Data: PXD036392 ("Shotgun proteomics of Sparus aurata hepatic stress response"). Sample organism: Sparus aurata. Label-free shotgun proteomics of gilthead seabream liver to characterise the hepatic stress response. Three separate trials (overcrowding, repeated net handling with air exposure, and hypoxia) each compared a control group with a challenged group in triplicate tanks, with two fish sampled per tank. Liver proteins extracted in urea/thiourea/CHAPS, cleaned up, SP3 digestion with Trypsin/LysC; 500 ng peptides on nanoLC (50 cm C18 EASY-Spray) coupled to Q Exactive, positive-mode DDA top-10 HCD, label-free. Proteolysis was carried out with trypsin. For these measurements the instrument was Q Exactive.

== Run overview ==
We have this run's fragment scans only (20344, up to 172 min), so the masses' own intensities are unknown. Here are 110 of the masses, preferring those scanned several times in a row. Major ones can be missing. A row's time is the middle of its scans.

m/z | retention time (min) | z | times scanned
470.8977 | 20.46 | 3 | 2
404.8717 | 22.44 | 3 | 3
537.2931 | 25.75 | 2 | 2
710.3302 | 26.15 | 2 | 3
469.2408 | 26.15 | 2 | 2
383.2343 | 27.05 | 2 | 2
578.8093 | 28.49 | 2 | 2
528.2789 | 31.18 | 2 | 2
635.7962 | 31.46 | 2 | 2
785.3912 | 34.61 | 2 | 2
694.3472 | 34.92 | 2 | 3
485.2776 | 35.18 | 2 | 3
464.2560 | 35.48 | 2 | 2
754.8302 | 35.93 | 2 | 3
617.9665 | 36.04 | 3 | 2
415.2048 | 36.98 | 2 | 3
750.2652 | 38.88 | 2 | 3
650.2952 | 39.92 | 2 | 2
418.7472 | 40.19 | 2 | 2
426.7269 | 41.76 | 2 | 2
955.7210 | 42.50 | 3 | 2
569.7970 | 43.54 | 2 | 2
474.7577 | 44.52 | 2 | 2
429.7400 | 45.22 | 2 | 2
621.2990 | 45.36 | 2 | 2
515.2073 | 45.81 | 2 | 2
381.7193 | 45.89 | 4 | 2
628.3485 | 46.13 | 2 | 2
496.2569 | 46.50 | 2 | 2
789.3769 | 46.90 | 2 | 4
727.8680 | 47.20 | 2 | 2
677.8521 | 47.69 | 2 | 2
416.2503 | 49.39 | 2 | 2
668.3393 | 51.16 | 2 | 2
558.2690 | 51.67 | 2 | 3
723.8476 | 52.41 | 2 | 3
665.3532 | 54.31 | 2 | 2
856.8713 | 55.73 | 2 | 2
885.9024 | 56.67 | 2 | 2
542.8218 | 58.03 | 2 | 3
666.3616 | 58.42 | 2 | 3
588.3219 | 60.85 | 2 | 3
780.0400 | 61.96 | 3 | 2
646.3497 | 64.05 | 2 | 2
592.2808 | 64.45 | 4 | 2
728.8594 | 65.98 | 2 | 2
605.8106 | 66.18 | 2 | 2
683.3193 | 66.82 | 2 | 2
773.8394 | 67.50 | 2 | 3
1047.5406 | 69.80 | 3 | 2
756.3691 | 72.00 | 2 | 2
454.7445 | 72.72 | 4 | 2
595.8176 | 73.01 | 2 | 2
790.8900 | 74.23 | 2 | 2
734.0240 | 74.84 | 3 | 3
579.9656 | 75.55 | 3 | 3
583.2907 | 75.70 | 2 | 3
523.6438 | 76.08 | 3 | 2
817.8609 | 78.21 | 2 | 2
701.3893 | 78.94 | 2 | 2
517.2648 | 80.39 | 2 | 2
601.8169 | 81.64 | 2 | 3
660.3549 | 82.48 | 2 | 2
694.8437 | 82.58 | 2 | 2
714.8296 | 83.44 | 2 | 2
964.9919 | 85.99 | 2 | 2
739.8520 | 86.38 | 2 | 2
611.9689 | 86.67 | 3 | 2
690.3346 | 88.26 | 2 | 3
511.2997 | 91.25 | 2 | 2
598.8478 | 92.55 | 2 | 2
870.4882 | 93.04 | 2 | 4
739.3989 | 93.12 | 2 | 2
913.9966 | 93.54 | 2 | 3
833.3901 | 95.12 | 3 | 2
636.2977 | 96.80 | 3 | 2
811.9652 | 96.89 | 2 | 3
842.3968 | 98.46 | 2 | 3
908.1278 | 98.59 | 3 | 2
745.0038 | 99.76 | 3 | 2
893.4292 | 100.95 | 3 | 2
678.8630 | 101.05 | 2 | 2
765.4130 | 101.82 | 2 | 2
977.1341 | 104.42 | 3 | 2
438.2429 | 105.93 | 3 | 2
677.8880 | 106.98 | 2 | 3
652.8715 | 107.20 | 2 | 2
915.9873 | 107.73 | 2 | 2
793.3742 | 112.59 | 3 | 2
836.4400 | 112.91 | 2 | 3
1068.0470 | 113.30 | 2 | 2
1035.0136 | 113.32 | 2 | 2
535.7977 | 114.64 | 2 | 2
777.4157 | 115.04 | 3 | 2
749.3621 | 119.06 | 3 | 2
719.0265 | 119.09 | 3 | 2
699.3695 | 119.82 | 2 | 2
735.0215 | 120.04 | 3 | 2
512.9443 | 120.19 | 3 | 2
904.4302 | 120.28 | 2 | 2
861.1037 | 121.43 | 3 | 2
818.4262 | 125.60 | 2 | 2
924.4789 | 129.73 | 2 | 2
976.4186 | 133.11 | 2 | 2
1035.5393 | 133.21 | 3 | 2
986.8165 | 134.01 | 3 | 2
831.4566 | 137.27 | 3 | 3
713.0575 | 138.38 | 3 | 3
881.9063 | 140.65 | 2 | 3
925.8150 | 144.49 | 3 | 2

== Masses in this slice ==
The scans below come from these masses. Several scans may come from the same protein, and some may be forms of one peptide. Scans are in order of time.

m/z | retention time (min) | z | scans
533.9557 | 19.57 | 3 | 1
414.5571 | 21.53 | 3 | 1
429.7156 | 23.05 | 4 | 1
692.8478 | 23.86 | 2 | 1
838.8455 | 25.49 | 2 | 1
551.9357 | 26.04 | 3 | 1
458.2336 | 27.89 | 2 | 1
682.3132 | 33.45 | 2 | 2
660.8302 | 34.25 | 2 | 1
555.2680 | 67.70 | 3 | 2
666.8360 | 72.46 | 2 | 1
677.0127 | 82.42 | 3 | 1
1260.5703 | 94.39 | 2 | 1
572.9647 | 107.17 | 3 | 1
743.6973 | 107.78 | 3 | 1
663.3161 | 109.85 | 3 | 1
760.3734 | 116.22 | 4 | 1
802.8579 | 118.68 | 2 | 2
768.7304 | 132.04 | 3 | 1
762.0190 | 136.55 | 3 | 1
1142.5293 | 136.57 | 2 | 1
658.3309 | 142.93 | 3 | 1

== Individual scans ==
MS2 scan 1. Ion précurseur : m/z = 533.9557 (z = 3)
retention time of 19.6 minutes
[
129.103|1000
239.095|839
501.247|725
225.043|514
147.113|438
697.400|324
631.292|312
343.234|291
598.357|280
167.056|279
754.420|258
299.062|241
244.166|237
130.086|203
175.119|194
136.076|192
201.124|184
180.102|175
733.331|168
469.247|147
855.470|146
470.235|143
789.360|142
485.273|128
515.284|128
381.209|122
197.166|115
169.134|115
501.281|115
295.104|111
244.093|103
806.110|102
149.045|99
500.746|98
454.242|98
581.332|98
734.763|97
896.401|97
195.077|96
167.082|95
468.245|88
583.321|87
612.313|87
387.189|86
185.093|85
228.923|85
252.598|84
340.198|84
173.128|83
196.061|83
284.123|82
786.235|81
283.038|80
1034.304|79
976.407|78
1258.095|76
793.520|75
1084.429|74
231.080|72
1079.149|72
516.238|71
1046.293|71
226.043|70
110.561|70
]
Rank 1: KIENIM[Oxidation]TGPNNKPK (prob. 99%)
What each peak is:
y1-H2O	129.103
y1	147.113
y6	697.400
a3	343.234
b5	598.357
y7	754.420
y2	244.166
y1-NH3	130.086
y8	855.470
b4	485.273
int(PNNK)	454.242
b5-NH3	581.332
b4-NH3	468.245
y5-NH3	583.321
int(NKP)	340.198

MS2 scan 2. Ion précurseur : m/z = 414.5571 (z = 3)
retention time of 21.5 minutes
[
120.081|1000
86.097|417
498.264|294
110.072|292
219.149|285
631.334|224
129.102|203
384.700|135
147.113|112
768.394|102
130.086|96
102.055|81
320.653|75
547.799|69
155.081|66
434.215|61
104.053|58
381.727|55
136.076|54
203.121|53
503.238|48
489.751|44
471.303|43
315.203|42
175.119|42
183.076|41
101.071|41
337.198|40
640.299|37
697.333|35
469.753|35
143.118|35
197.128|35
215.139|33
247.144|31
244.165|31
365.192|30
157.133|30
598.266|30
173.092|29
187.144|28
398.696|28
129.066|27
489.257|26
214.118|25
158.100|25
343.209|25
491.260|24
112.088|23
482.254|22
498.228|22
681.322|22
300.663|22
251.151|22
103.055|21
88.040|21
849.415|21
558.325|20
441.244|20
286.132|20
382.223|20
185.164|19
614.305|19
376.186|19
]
Rank 1: FVGGIHC[Carbamidomethyl]RPAK (prob. 99%)
What each peak is:
imm(F)	120.081
imm(L/I)	86.097
y9++	498.264
imm(H)	110.072
a2	219.149
y5	631.334
y1-H2O	129.102
y6++	384.700
y1	147.113
y6	768.394
y1-NH3	130.086
y10++	547.799
y9-NH3++	489.751
y4	471.303
y3	315.203
y8++	469.753
b2	247.144
int(GGIH)	365.192
int(VGG)	214.118
imm(R-NH3)	112.088
int(IH)	251.151
y7++	441.244
y5-NH3	614.305
y6-NH3++	376.186

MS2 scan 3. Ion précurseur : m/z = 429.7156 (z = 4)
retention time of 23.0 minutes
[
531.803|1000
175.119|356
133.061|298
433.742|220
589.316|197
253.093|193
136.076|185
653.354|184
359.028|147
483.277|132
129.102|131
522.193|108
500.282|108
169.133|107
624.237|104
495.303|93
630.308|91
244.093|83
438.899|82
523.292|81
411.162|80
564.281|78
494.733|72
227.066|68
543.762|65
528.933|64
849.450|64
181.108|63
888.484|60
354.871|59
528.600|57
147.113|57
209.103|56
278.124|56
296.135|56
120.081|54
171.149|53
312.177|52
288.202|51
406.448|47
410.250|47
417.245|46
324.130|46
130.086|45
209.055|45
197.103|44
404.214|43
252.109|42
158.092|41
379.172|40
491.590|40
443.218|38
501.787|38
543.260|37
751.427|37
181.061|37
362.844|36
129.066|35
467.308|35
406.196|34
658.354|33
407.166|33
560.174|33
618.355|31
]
Rank 1: DQSAHDPVGRPIMHR (prob. 99%)
What each peak is:
y9++	531.803
y1	175.119
y7++	433.742
y10++	589.316
int(HD)	253.093
y5	653.354
y8++	483.277
b5-NH3	522.193
b2	244.093
y11+++	438.899
y9-NH3++	523.292
int(SAHD)	411.162
b2-NH3	227.066
y7-NH3	849.450
int(AH-CO)	181.108
y9+++	354.871
int(AH)	209.103
int(SAH-H2O)	278.124
int(SAH)	296.135
y2	312.177
int(PVGR)	410.250
int(AHD)	324.130
y1-NH3	158.092
y13+++	491.590
y3	443.218

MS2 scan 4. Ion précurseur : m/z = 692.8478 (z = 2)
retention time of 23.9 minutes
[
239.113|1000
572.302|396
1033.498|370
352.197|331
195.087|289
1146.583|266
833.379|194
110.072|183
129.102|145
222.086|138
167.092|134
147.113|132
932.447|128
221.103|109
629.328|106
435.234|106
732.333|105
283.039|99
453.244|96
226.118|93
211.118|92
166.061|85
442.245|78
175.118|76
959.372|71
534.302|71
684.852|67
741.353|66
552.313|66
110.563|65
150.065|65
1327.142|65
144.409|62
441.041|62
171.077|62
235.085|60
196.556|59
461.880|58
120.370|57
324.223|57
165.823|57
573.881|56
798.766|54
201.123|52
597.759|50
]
Rank 1: THLTVTC[Carbamidomethyl]PGAEAK (prob. 75%)
What each peak is:
b2	239.113
y6	572.302
y10	1033.498
b3	352.197
y11	1146.583
y8	833.379
imm(H)	110.072
y1-H2O	129.102
y1	147.113
y9	932.447
b2-H2O	221.103
b4-H2O	435.234
y7	732.333
b4	453.244
int(PGA)	226.118
a2	211.118
b5-H2O	534.302
b5	552.313
y2-NH3	201.123

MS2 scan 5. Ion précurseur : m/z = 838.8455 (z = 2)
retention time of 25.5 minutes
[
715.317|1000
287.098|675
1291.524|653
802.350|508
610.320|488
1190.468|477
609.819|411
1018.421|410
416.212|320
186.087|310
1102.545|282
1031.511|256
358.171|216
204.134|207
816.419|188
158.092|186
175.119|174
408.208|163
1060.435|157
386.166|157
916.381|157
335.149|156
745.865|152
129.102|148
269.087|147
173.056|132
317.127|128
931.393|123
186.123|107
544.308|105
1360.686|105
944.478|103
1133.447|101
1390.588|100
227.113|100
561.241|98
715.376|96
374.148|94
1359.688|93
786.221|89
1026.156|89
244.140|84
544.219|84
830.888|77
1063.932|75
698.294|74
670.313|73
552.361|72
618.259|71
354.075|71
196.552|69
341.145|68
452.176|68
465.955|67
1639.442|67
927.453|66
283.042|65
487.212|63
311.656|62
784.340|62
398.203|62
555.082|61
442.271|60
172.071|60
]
Rank 1: DGNVTGDSESPGPEC[Carbamidomethyl]R (prob. 99%)
What each peak is:
y6	715.317
b3	287.098
y12	1291.524
y7	802.350
y11	1190.468
y9	1018.421
a4	358.171
y1-NH3	158.092
y1	175.119
b4	386.166
y2	335.149
b3-H2O	269.087
b2	173.056
y8	931.393
y10	1133.447
y13	1390.588
y4	561.241
y4-NH3	544.219
y6-NH3	698.294
y5	618.259
b5	487.212
y7-H2O	784.340
int(GN)	172.071

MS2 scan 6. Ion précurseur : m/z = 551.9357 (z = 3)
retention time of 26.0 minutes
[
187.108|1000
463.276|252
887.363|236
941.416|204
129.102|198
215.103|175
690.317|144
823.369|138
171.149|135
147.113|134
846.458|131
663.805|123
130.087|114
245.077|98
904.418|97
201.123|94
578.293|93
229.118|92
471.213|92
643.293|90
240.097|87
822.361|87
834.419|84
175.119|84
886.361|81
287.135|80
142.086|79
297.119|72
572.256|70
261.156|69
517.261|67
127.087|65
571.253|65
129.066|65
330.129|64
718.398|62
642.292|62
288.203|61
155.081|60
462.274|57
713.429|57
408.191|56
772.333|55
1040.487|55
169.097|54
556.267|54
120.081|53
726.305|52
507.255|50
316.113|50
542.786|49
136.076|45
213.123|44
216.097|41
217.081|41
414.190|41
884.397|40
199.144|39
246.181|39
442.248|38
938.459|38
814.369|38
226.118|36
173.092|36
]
Rank 1: IDVSGAAVGGHGGSQGER (prob. 99%)
What each peak is:
y10	941.416
y7	690.317
y15++	663.805
a2	201.123
b2	229.118
y10++	471.213
y1	175.119
y2-NH3	287.135
y11	1040.487
y12++	556.267
y8++	414.190
y9	884.397
Probably mixed in: DVDEAYM[Oxidation]NK, 2+, precursor 550.73. Ions: y1 147.113, b2 215.103, y2 261.156, b3 330.129, y3 408.191, y4 571.253, y5 642.292, y7 886.361

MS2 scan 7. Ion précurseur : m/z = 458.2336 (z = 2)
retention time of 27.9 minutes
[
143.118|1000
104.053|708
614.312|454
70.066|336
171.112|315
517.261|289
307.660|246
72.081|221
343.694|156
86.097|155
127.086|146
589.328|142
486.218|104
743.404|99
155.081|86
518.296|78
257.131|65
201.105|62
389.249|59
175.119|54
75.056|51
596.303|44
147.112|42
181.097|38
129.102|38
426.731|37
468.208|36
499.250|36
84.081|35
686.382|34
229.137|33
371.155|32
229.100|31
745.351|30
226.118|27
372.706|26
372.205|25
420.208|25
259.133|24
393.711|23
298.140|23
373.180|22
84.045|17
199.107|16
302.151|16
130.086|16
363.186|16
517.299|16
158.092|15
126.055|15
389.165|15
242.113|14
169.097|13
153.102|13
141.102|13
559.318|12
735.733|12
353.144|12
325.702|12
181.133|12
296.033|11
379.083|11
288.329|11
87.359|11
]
Rank 1: GIMPPGSEK (prob. 99%)
What each peak is:
a2	143.118
imm(M)	104.053
y6	614.312
imm(P)	70.066
b2	171.112
y5	517.261
y6++	307.660
imm(L/I)	86.097
int(PG-CO)	127.086
int(PG)	155.081
int(MP-CO)	201.105
y6-H2O	596.303
y1	147.112
y1-H2O	129.102
int(PPGSE)	468.208
y5-H2O	499.250
imm(K-NH3)	84.081
int(PGSE)	371.155
int(MP)	229.100
y7	745.351
y4	420.208
y5++	259.133
y7++	373.180
imm(E-H2O)	84.045
b3	302.151
y1-NH3	130.086
y3	363.186
int(PGS)	242.113
b2-H2O	153.102
Probably mixed in: AVGPAETIR, 2+, precursor 457.26. Ions: y1 175.119, y3 389.249, y5 589.328, y6 686.382, y7 743.404

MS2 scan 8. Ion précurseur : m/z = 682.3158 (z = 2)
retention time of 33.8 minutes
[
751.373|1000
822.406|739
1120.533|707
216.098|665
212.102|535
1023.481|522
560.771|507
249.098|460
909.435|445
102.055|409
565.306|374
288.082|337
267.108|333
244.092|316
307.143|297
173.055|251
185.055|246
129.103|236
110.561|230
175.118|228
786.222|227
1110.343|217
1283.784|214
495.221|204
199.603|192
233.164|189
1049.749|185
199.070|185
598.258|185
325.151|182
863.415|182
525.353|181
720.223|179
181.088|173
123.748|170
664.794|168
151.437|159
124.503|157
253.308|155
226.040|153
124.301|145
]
Rank 1: NEPNSAGELNYR (prob. 99%)
What each peak is:
y6	751.373
y7	822.406
y10	1120.533
a2	216.098
int(PN)	212.102
y9	1023.481
y10++	560.771
y8	909.435
imm(E)	102.055
y4	565.306
b2	244.092
y1	175.118

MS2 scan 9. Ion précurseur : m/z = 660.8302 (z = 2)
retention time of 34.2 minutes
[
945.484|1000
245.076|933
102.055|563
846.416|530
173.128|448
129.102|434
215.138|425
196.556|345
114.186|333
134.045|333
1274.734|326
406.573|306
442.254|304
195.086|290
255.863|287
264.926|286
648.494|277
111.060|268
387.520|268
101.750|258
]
Rank 1: TLYPQEEERR (prob. 60%)
What each peak is:
imm(E)	102.055
y6	846.416
b2	215.138
y3-H2O	442.254

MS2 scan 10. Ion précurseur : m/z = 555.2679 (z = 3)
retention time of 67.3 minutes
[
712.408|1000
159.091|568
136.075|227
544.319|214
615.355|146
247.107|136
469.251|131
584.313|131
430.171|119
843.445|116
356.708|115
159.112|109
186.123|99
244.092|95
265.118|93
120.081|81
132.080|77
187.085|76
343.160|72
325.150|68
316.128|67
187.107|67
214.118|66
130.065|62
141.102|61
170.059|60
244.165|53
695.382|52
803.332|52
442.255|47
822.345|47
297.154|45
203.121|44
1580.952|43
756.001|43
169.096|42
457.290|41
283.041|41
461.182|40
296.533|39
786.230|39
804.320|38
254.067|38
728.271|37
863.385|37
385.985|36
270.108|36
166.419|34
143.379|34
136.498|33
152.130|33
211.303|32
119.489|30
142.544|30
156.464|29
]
Rank 1: EYWENVMPASGRPK (prob. 90%)
What each peak is:
y7	712.408
imm(W)	159.091
imm(Y)	136.075
y5	544.319
y6	615.355
int(PASGR)	469.251
int(WEN)	430.171
y8	843.445
y7++	356.708
int(NV-CO)	186.123
int(EN)	244.092
a2	265.118
int(ENV)	343.160
int(ENV-H2O)	325.150
int(WE)	316.128
int(NV)	214.118
int(PA-CO)	141.102
y2	244.165
y7-NH3	695.382
b6-H2O	803.332
int(PA)	169.096
y4	457.290
b3-H2O	461.182
b6-NH3	804.320

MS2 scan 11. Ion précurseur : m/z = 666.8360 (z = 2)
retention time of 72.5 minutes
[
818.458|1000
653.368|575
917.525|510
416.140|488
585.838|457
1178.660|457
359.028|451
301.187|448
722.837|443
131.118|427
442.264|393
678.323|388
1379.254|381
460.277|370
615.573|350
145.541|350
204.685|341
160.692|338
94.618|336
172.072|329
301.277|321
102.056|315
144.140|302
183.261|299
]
Rank 1: NGEDVSGLTAELK (prob. 90%)
What each peak is:
y8	818.458
y9	917.525
b4	416.140
y4-H2O	442.264
y4	460.277
b2	172.072
imm(E)	102.056

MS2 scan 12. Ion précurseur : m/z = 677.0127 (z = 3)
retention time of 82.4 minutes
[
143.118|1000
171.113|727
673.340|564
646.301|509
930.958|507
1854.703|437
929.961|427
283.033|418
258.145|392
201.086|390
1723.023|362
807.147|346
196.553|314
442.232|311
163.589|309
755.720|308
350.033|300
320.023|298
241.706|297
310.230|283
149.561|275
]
Rank 1: AVAEELAPERGFLPDASEK (prob. 60%)
What each peak is:
a2	143.118
b2	171.113
y12++	673.340
y6	646.301
y17++	929.961
y2-H2O	258.145
int(AE)	201.086

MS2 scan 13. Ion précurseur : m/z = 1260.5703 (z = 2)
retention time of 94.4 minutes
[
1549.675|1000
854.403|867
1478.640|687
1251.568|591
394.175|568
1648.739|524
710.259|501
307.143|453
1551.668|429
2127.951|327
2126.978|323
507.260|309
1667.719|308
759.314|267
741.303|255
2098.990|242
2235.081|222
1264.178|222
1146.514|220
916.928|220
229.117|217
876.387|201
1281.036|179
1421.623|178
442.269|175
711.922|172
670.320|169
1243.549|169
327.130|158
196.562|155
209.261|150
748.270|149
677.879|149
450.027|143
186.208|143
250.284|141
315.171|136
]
Rank 1: no peptide assigned

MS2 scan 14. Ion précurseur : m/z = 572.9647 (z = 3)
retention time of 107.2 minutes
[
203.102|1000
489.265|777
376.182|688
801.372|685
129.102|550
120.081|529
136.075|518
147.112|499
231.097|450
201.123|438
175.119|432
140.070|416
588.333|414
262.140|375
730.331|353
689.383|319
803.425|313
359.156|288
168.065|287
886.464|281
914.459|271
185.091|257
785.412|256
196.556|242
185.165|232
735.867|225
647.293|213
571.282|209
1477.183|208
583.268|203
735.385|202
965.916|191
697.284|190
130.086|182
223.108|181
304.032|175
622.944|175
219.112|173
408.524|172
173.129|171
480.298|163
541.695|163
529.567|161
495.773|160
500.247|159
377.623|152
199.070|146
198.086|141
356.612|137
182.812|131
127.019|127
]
Rank 1: TEDLRDAINTVINDK (prob. 99%)
What each peak is:
a2	203.102
y4	489.265
y3	376.182
b7	801.372
y1-H2O	129.102
y1	147.112
b2	231.097
int(TV)	201.123
y5	588.333
y2	262.140
b6	730.331
y6	689.383
y7	803.425
y3-NH3	359.156
a8	886.464
b8	914.459
y7-H2O	785.412
y13-NH3++	735.385
y1-NH3	130.086
int(TV-CO)	173.129
int(DLRD)	500.247

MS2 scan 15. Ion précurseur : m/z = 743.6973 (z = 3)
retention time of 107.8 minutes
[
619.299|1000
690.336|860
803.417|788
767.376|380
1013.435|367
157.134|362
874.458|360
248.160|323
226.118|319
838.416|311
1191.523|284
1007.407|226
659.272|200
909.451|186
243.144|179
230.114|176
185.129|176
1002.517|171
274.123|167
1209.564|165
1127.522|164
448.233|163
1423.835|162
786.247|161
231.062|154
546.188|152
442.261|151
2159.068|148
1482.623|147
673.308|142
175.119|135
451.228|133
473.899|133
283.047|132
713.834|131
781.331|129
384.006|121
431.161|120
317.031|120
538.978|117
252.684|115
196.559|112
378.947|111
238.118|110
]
Rank 1: NKPQPSMDDITQALAGNLC[Carbamidomethyl]R (prob. 90%)
What each peak is:
y5	619.299
y6	690.336
y7	803.417
b9	1013.435
int(AL-CO)	157.134
y8	874.458
b2-NH3	226.118
int(PSMDDI)	659.272
b2	243.144
int(TQ)	230.114
int(AL)	185.129
y9	1002.517
int(LC[Carbamidomethyl])	274.123
b11-H2O	1209.564
y3	448.233
int(DD)	231.062
int(PSMDD)	546.188
y6-NH3	673.308
y1	175.119
b4-NH3	451.228
b13++	713.834
int(PSMD)	431.161

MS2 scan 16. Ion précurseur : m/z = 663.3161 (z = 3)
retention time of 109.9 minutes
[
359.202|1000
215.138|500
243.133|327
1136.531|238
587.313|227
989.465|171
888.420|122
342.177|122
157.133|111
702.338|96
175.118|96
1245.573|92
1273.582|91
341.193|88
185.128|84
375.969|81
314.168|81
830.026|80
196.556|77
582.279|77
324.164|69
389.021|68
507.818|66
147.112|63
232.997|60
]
Rank 1: LEALQC[Carbamidomethyl]HFTWDLDPSR (prob. 99%)
What each peak is:
y3	359.202
a2	215.138
b2	243.133
y9	1136.531
y5	587.313
y8	989.465
y7	888.420
y3-NH3	342.177
int(AL-CO)	157.133
y6	702.338
y1	175.118
y10	1273.582
y3-H2O	341.193
int(AL)	185.128
b3	314.168

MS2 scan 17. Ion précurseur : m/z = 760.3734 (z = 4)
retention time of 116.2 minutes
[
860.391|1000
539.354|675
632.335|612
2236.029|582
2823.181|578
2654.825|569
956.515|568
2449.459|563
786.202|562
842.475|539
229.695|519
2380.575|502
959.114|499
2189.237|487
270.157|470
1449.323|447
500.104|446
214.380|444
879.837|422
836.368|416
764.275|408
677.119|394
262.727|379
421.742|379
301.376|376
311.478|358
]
Rank 1: LRTDC[Carbamidomethyl]VDIFYLHAPDHENPIQDTLR (prob. 60%)
What each peak is:
b7	860.391
y5	632.335
y8	956.515
y7	842.475
y7++	421.742

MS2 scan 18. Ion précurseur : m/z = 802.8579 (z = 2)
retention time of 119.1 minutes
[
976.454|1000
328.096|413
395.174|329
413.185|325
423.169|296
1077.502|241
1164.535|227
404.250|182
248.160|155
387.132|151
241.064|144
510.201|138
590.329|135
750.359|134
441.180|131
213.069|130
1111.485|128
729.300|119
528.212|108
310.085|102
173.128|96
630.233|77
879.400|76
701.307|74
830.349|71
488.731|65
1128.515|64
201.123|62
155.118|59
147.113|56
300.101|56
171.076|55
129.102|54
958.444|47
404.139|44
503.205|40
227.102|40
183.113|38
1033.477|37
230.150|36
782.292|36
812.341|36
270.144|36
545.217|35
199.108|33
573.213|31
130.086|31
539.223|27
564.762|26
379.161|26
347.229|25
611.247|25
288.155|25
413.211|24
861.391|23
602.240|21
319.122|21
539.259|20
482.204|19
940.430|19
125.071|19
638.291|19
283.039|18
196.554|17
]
Rank 1: C[Pyro-carbamidomethyl]PSLSTPEC[Carbamidomethyl]WGVTK (prob. 75%)
What each peak is:
y8	976.454
b3	328.096
a4	413.185
b4-H2O	423.169
y9	1077.502
y10	1164.535
y4	404.250
y2	248.160
int(PEC[Carbamidomethyl])	387.132
b2	241.064
b5-H2O	510.201
y5	590.329
y6	750.359
b4	441.180
a2	213.069
int(PEC[Carbamidomethyl]WGV)	729.300
b5	528.212
b3-H2O	310.085
int(SL-CO)	173.128
int(PEC[Carbamidomethyl]WG)	630.233
y7	879.400
y8++	488.731
int(SL)	201.123
y1	147.113
a3	300.101
y1-H2O	129.102
y8-H2O	958.444
int(C[Carbamidomethyl]WG)	404.139
int(C[Carbamidomethyl]WGV)	503.205
int(PE)	227.102
int(SL-H2O)	183.113
y2-H2O	230.150
int(SLS-H2O)	270.144
int(TP)	199.108
int(PEC[Carbamidomethyl]W)	573.213
y1-NH3	130.086
y3	347.229
b6-H2O	611.247
int(SLS)	288.155
y7-H2O	861.391
y9++	539.259

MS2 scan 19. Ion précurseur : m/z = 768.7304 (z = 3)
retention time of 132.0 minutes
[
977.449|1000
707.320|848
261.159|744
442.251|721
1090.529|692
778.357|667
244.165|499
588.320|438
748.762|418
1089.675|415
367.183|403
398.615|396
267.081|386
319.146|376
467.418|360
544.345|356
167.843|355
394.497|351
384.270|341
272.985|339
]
Rank 1: IFLLGLGDNEAAIAQASNEETK (prob. 90%)
What each peak is:
y9	977.449
y6	707.320
b2	261.159
y10	1090.529
y7	778.357
b5	544.345

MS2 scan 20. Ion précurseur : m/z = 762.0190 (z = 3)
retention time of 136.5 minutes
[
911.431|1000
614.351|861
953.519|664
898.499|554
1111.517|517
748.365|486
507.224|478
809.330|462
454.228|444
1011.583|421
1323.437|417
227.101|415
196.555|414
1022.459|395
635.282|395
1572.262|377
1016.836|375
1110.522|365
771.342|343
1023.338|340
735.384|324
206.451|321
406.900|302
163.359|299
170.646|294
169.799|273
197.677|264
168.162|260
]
Rank 1: EEDPENLYLAAQYLQEC[Carbamidomethyl]AK (prob. 90%)
What each peak is:
y7	911.431
y6	748.365
y4	507.224
b7-H2O	809.330
int(PENL)	454.228
y8-NH3	1022.459
y5	635.282
y9	1110.522

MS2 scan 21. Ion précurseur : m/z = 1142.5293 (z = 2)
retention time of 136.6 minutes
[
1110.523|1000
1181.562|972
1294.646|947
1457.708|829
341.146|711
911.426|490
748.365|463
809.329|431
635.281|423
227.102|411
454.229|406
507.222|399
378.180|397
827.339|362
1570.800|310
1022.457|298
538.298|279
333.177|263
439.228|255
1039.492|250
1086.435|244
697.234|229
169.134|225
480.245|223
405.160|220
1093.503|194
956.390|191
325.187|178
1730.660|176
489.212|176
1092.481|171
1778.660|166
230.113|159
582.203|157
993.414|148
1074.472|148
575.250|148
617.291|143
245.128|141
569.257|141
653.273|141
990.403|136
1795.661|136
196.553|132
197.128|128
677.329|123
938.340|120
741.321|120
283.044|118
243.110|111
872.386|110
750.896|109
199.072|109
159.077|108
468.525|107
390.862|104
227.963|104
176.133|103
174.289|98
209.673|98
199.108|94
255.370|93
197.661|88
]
The same neutral mass as scan 20, in a different charge state and at about the same time. The peaks in common include scan 20's y4, y5, y6, y7 and y9.
Rank 1: EEDPENLYLAAQYLQEC[Carbamidomethyl]AK (prob. 99%)
What each peak is:
y9	1110.523
y10	1181.562
y11	1294.646
y12	1457.708
int(PEN)	341.146
y7	911.426
y6	748.365
b7-H2O	809.329
y5	635.281
int(PE)	227.102
int(PENL)	454.229
y4	507.222
y3	378.180
b7	827.339
y13	1570.800
y8-NH3	1022.457
y8	1039.492
b6-NH3	697.234
y9-NH3	1093.503
y4-H2O	489.212
b5-H2O	582.203
int(PENLY)	617.291
b8	990.403
int(PE-CO)	199.108
Probably mixed in: TGAMDVC[Carbamidomethyl]PFIPVQNVSMDDC[Carbamidomethyl]VNC[Carbamidomethyl]ANM[Oxidation]FGEK, 3+, precursor 1141.48. Ions: b2 159.077, b3 230.113, y3 333.177, y4 480.245, b6 575.250, y6 741.321, y9 1086.435, b10 1092.481

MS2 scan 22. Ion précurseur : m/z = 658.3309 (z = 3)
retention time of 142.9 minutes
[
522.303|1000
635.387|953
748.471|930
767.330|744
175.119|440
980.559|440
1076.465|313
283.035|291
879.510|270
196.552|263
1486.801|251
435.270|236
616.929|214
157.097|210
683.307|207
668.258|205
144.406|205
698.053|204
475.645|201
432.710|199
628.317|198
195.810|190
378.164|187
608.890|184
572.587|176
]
Rank 1: VTENHADPETMLLSFLR (prob. 99%)
What each peak is:
y4	522.303
y5	635.387
y6	748.471
b7	767.330
y1	175.119
y8	980.559
b10-H2O	1076.465
y7	879.510
y3	435.270

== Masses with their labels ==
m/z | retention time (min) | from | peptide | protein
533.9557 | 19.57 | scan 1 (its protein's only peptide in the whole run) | KIENIM[Oxidation]TGPNNKPK | PPIH (rests on one peptide)
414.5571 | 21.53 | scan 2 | FVGGIHC[Carbamidomethyl]RPAK | UDP-glucuronosyltransferase (A0A671U3Z0)
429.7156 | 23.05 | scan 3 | DQSAHDPVGRPIMHR | Xanthine dehydrogenase/oxidase (A0A671YSL1)
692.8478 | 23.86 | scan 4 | THLTVTC[Carbamidomethyl]PGAEAK (uncertain) | -
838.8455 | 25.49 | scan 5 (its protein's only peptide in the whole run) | DGNVTGDSESPGPEC[Carbamidomethyl]R | FSCN1 (rests on one peptide)
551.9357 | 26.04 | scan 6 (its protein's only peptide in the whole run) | IDVSGAAVGGHGGSQGER | GRIPAP1 (rests on one peptide)
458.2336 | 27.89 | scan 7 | GIMPPGSEK | BHMT
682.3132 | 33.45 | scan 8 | NEPNSAGELNYR | HYI
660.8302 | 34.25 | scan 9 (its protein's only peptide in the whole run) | TLYPQEEERR (uncertain) | Uncharacterized protein (A0A671V2D9), if the peptide is right (rests on one peptide)
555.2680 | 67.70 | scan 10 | EYWENVMPASGRPK | BHMT
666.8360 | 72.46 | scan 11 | NGEDVSGLTAELK | GSTO1
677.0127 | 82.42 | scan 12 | AVAEELAPERGFLPDASEK (uncertain) | a variant or close relative of BHMT, if the peptide is right
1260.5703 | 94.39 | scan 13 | unassigned | -
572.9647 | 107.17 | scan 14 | TEDLRDAINTVINDK | UDP-glucuronosyltransferase (A0A671U3Z0)
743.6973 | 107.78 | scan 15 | NKPQPSMDDITQALAGNLC[Carbamidomethyl]R | Xanthine dehydrogenase/oxidase (A0A671YSL1)
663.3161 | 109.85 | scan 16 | LEALQC[Carbamidomethyl]HFTWDLDPSR | Interferon-induced protein with tetratricopeptide repeats 1-like (A0A671URK2)
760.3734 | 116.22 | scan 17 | LRTDC[Carbamidomethyl]VDIFYLHAPDHENPIQDTLR (uncertain) | AKR7L, if the peptide is right
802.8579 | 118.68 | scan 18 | C[Pyro-carbamidomethyl]PSLSTPEC[Carbamidomethyl]WGVTK (uncertain) | BHMT, if the peptide is right
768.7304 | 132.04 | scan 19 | IFLLGLGDNEAAIAQASNEETK | SRP68
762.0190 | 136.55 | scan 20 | EEDPENLYLAAQYLQEC[Carbamidomethyl]AK | Interferon-induced protein with tetratricopeptide repeats 1-like (A0A671URK2)
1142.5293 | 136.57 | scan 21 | EEDPENLYLAAQYLQEC[Carbamidomethyl]AK | Interferon-induced protein with tetratricopeptide repeats 1-like (A0A671URK2)
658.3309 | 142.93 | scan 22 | VTENHADPETMLLSFLR | Xanthine dehydrogenase/oxidase (A0A671YSL1)

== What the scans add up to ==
- Scans 2 and 14: 2 peptides of UDP-glucuronosyltransferase (LOC115582280, A0A671U3Z0). These scans cover residues 277-287 and 423-437 of its 532 residues.
- Scans 3, 15 and 22: 3 peptides of Xanthine dehydrogenase/oxidase (LOC115577014, A0A671YSL1). These scans cover residues 9-25, 124-143 and 557-571 of its 1330 residues.
- Scans 7 and 10: 2 peptides of Betaine homocysteine methyltransferase (BHMT, Q1KMD2). These scans cover residues 312-320 and 343-356 of its 401 residues. Scans 12 and 18 may belong here too.
- Scans 16, 20 and 21: 2 peptides of Interferon-induced protein with tetratricopeptide repeats 1-like (LOC115590993, A0A671URK2). These scans cover residues 11-26 and 207-225 of its 436 residues.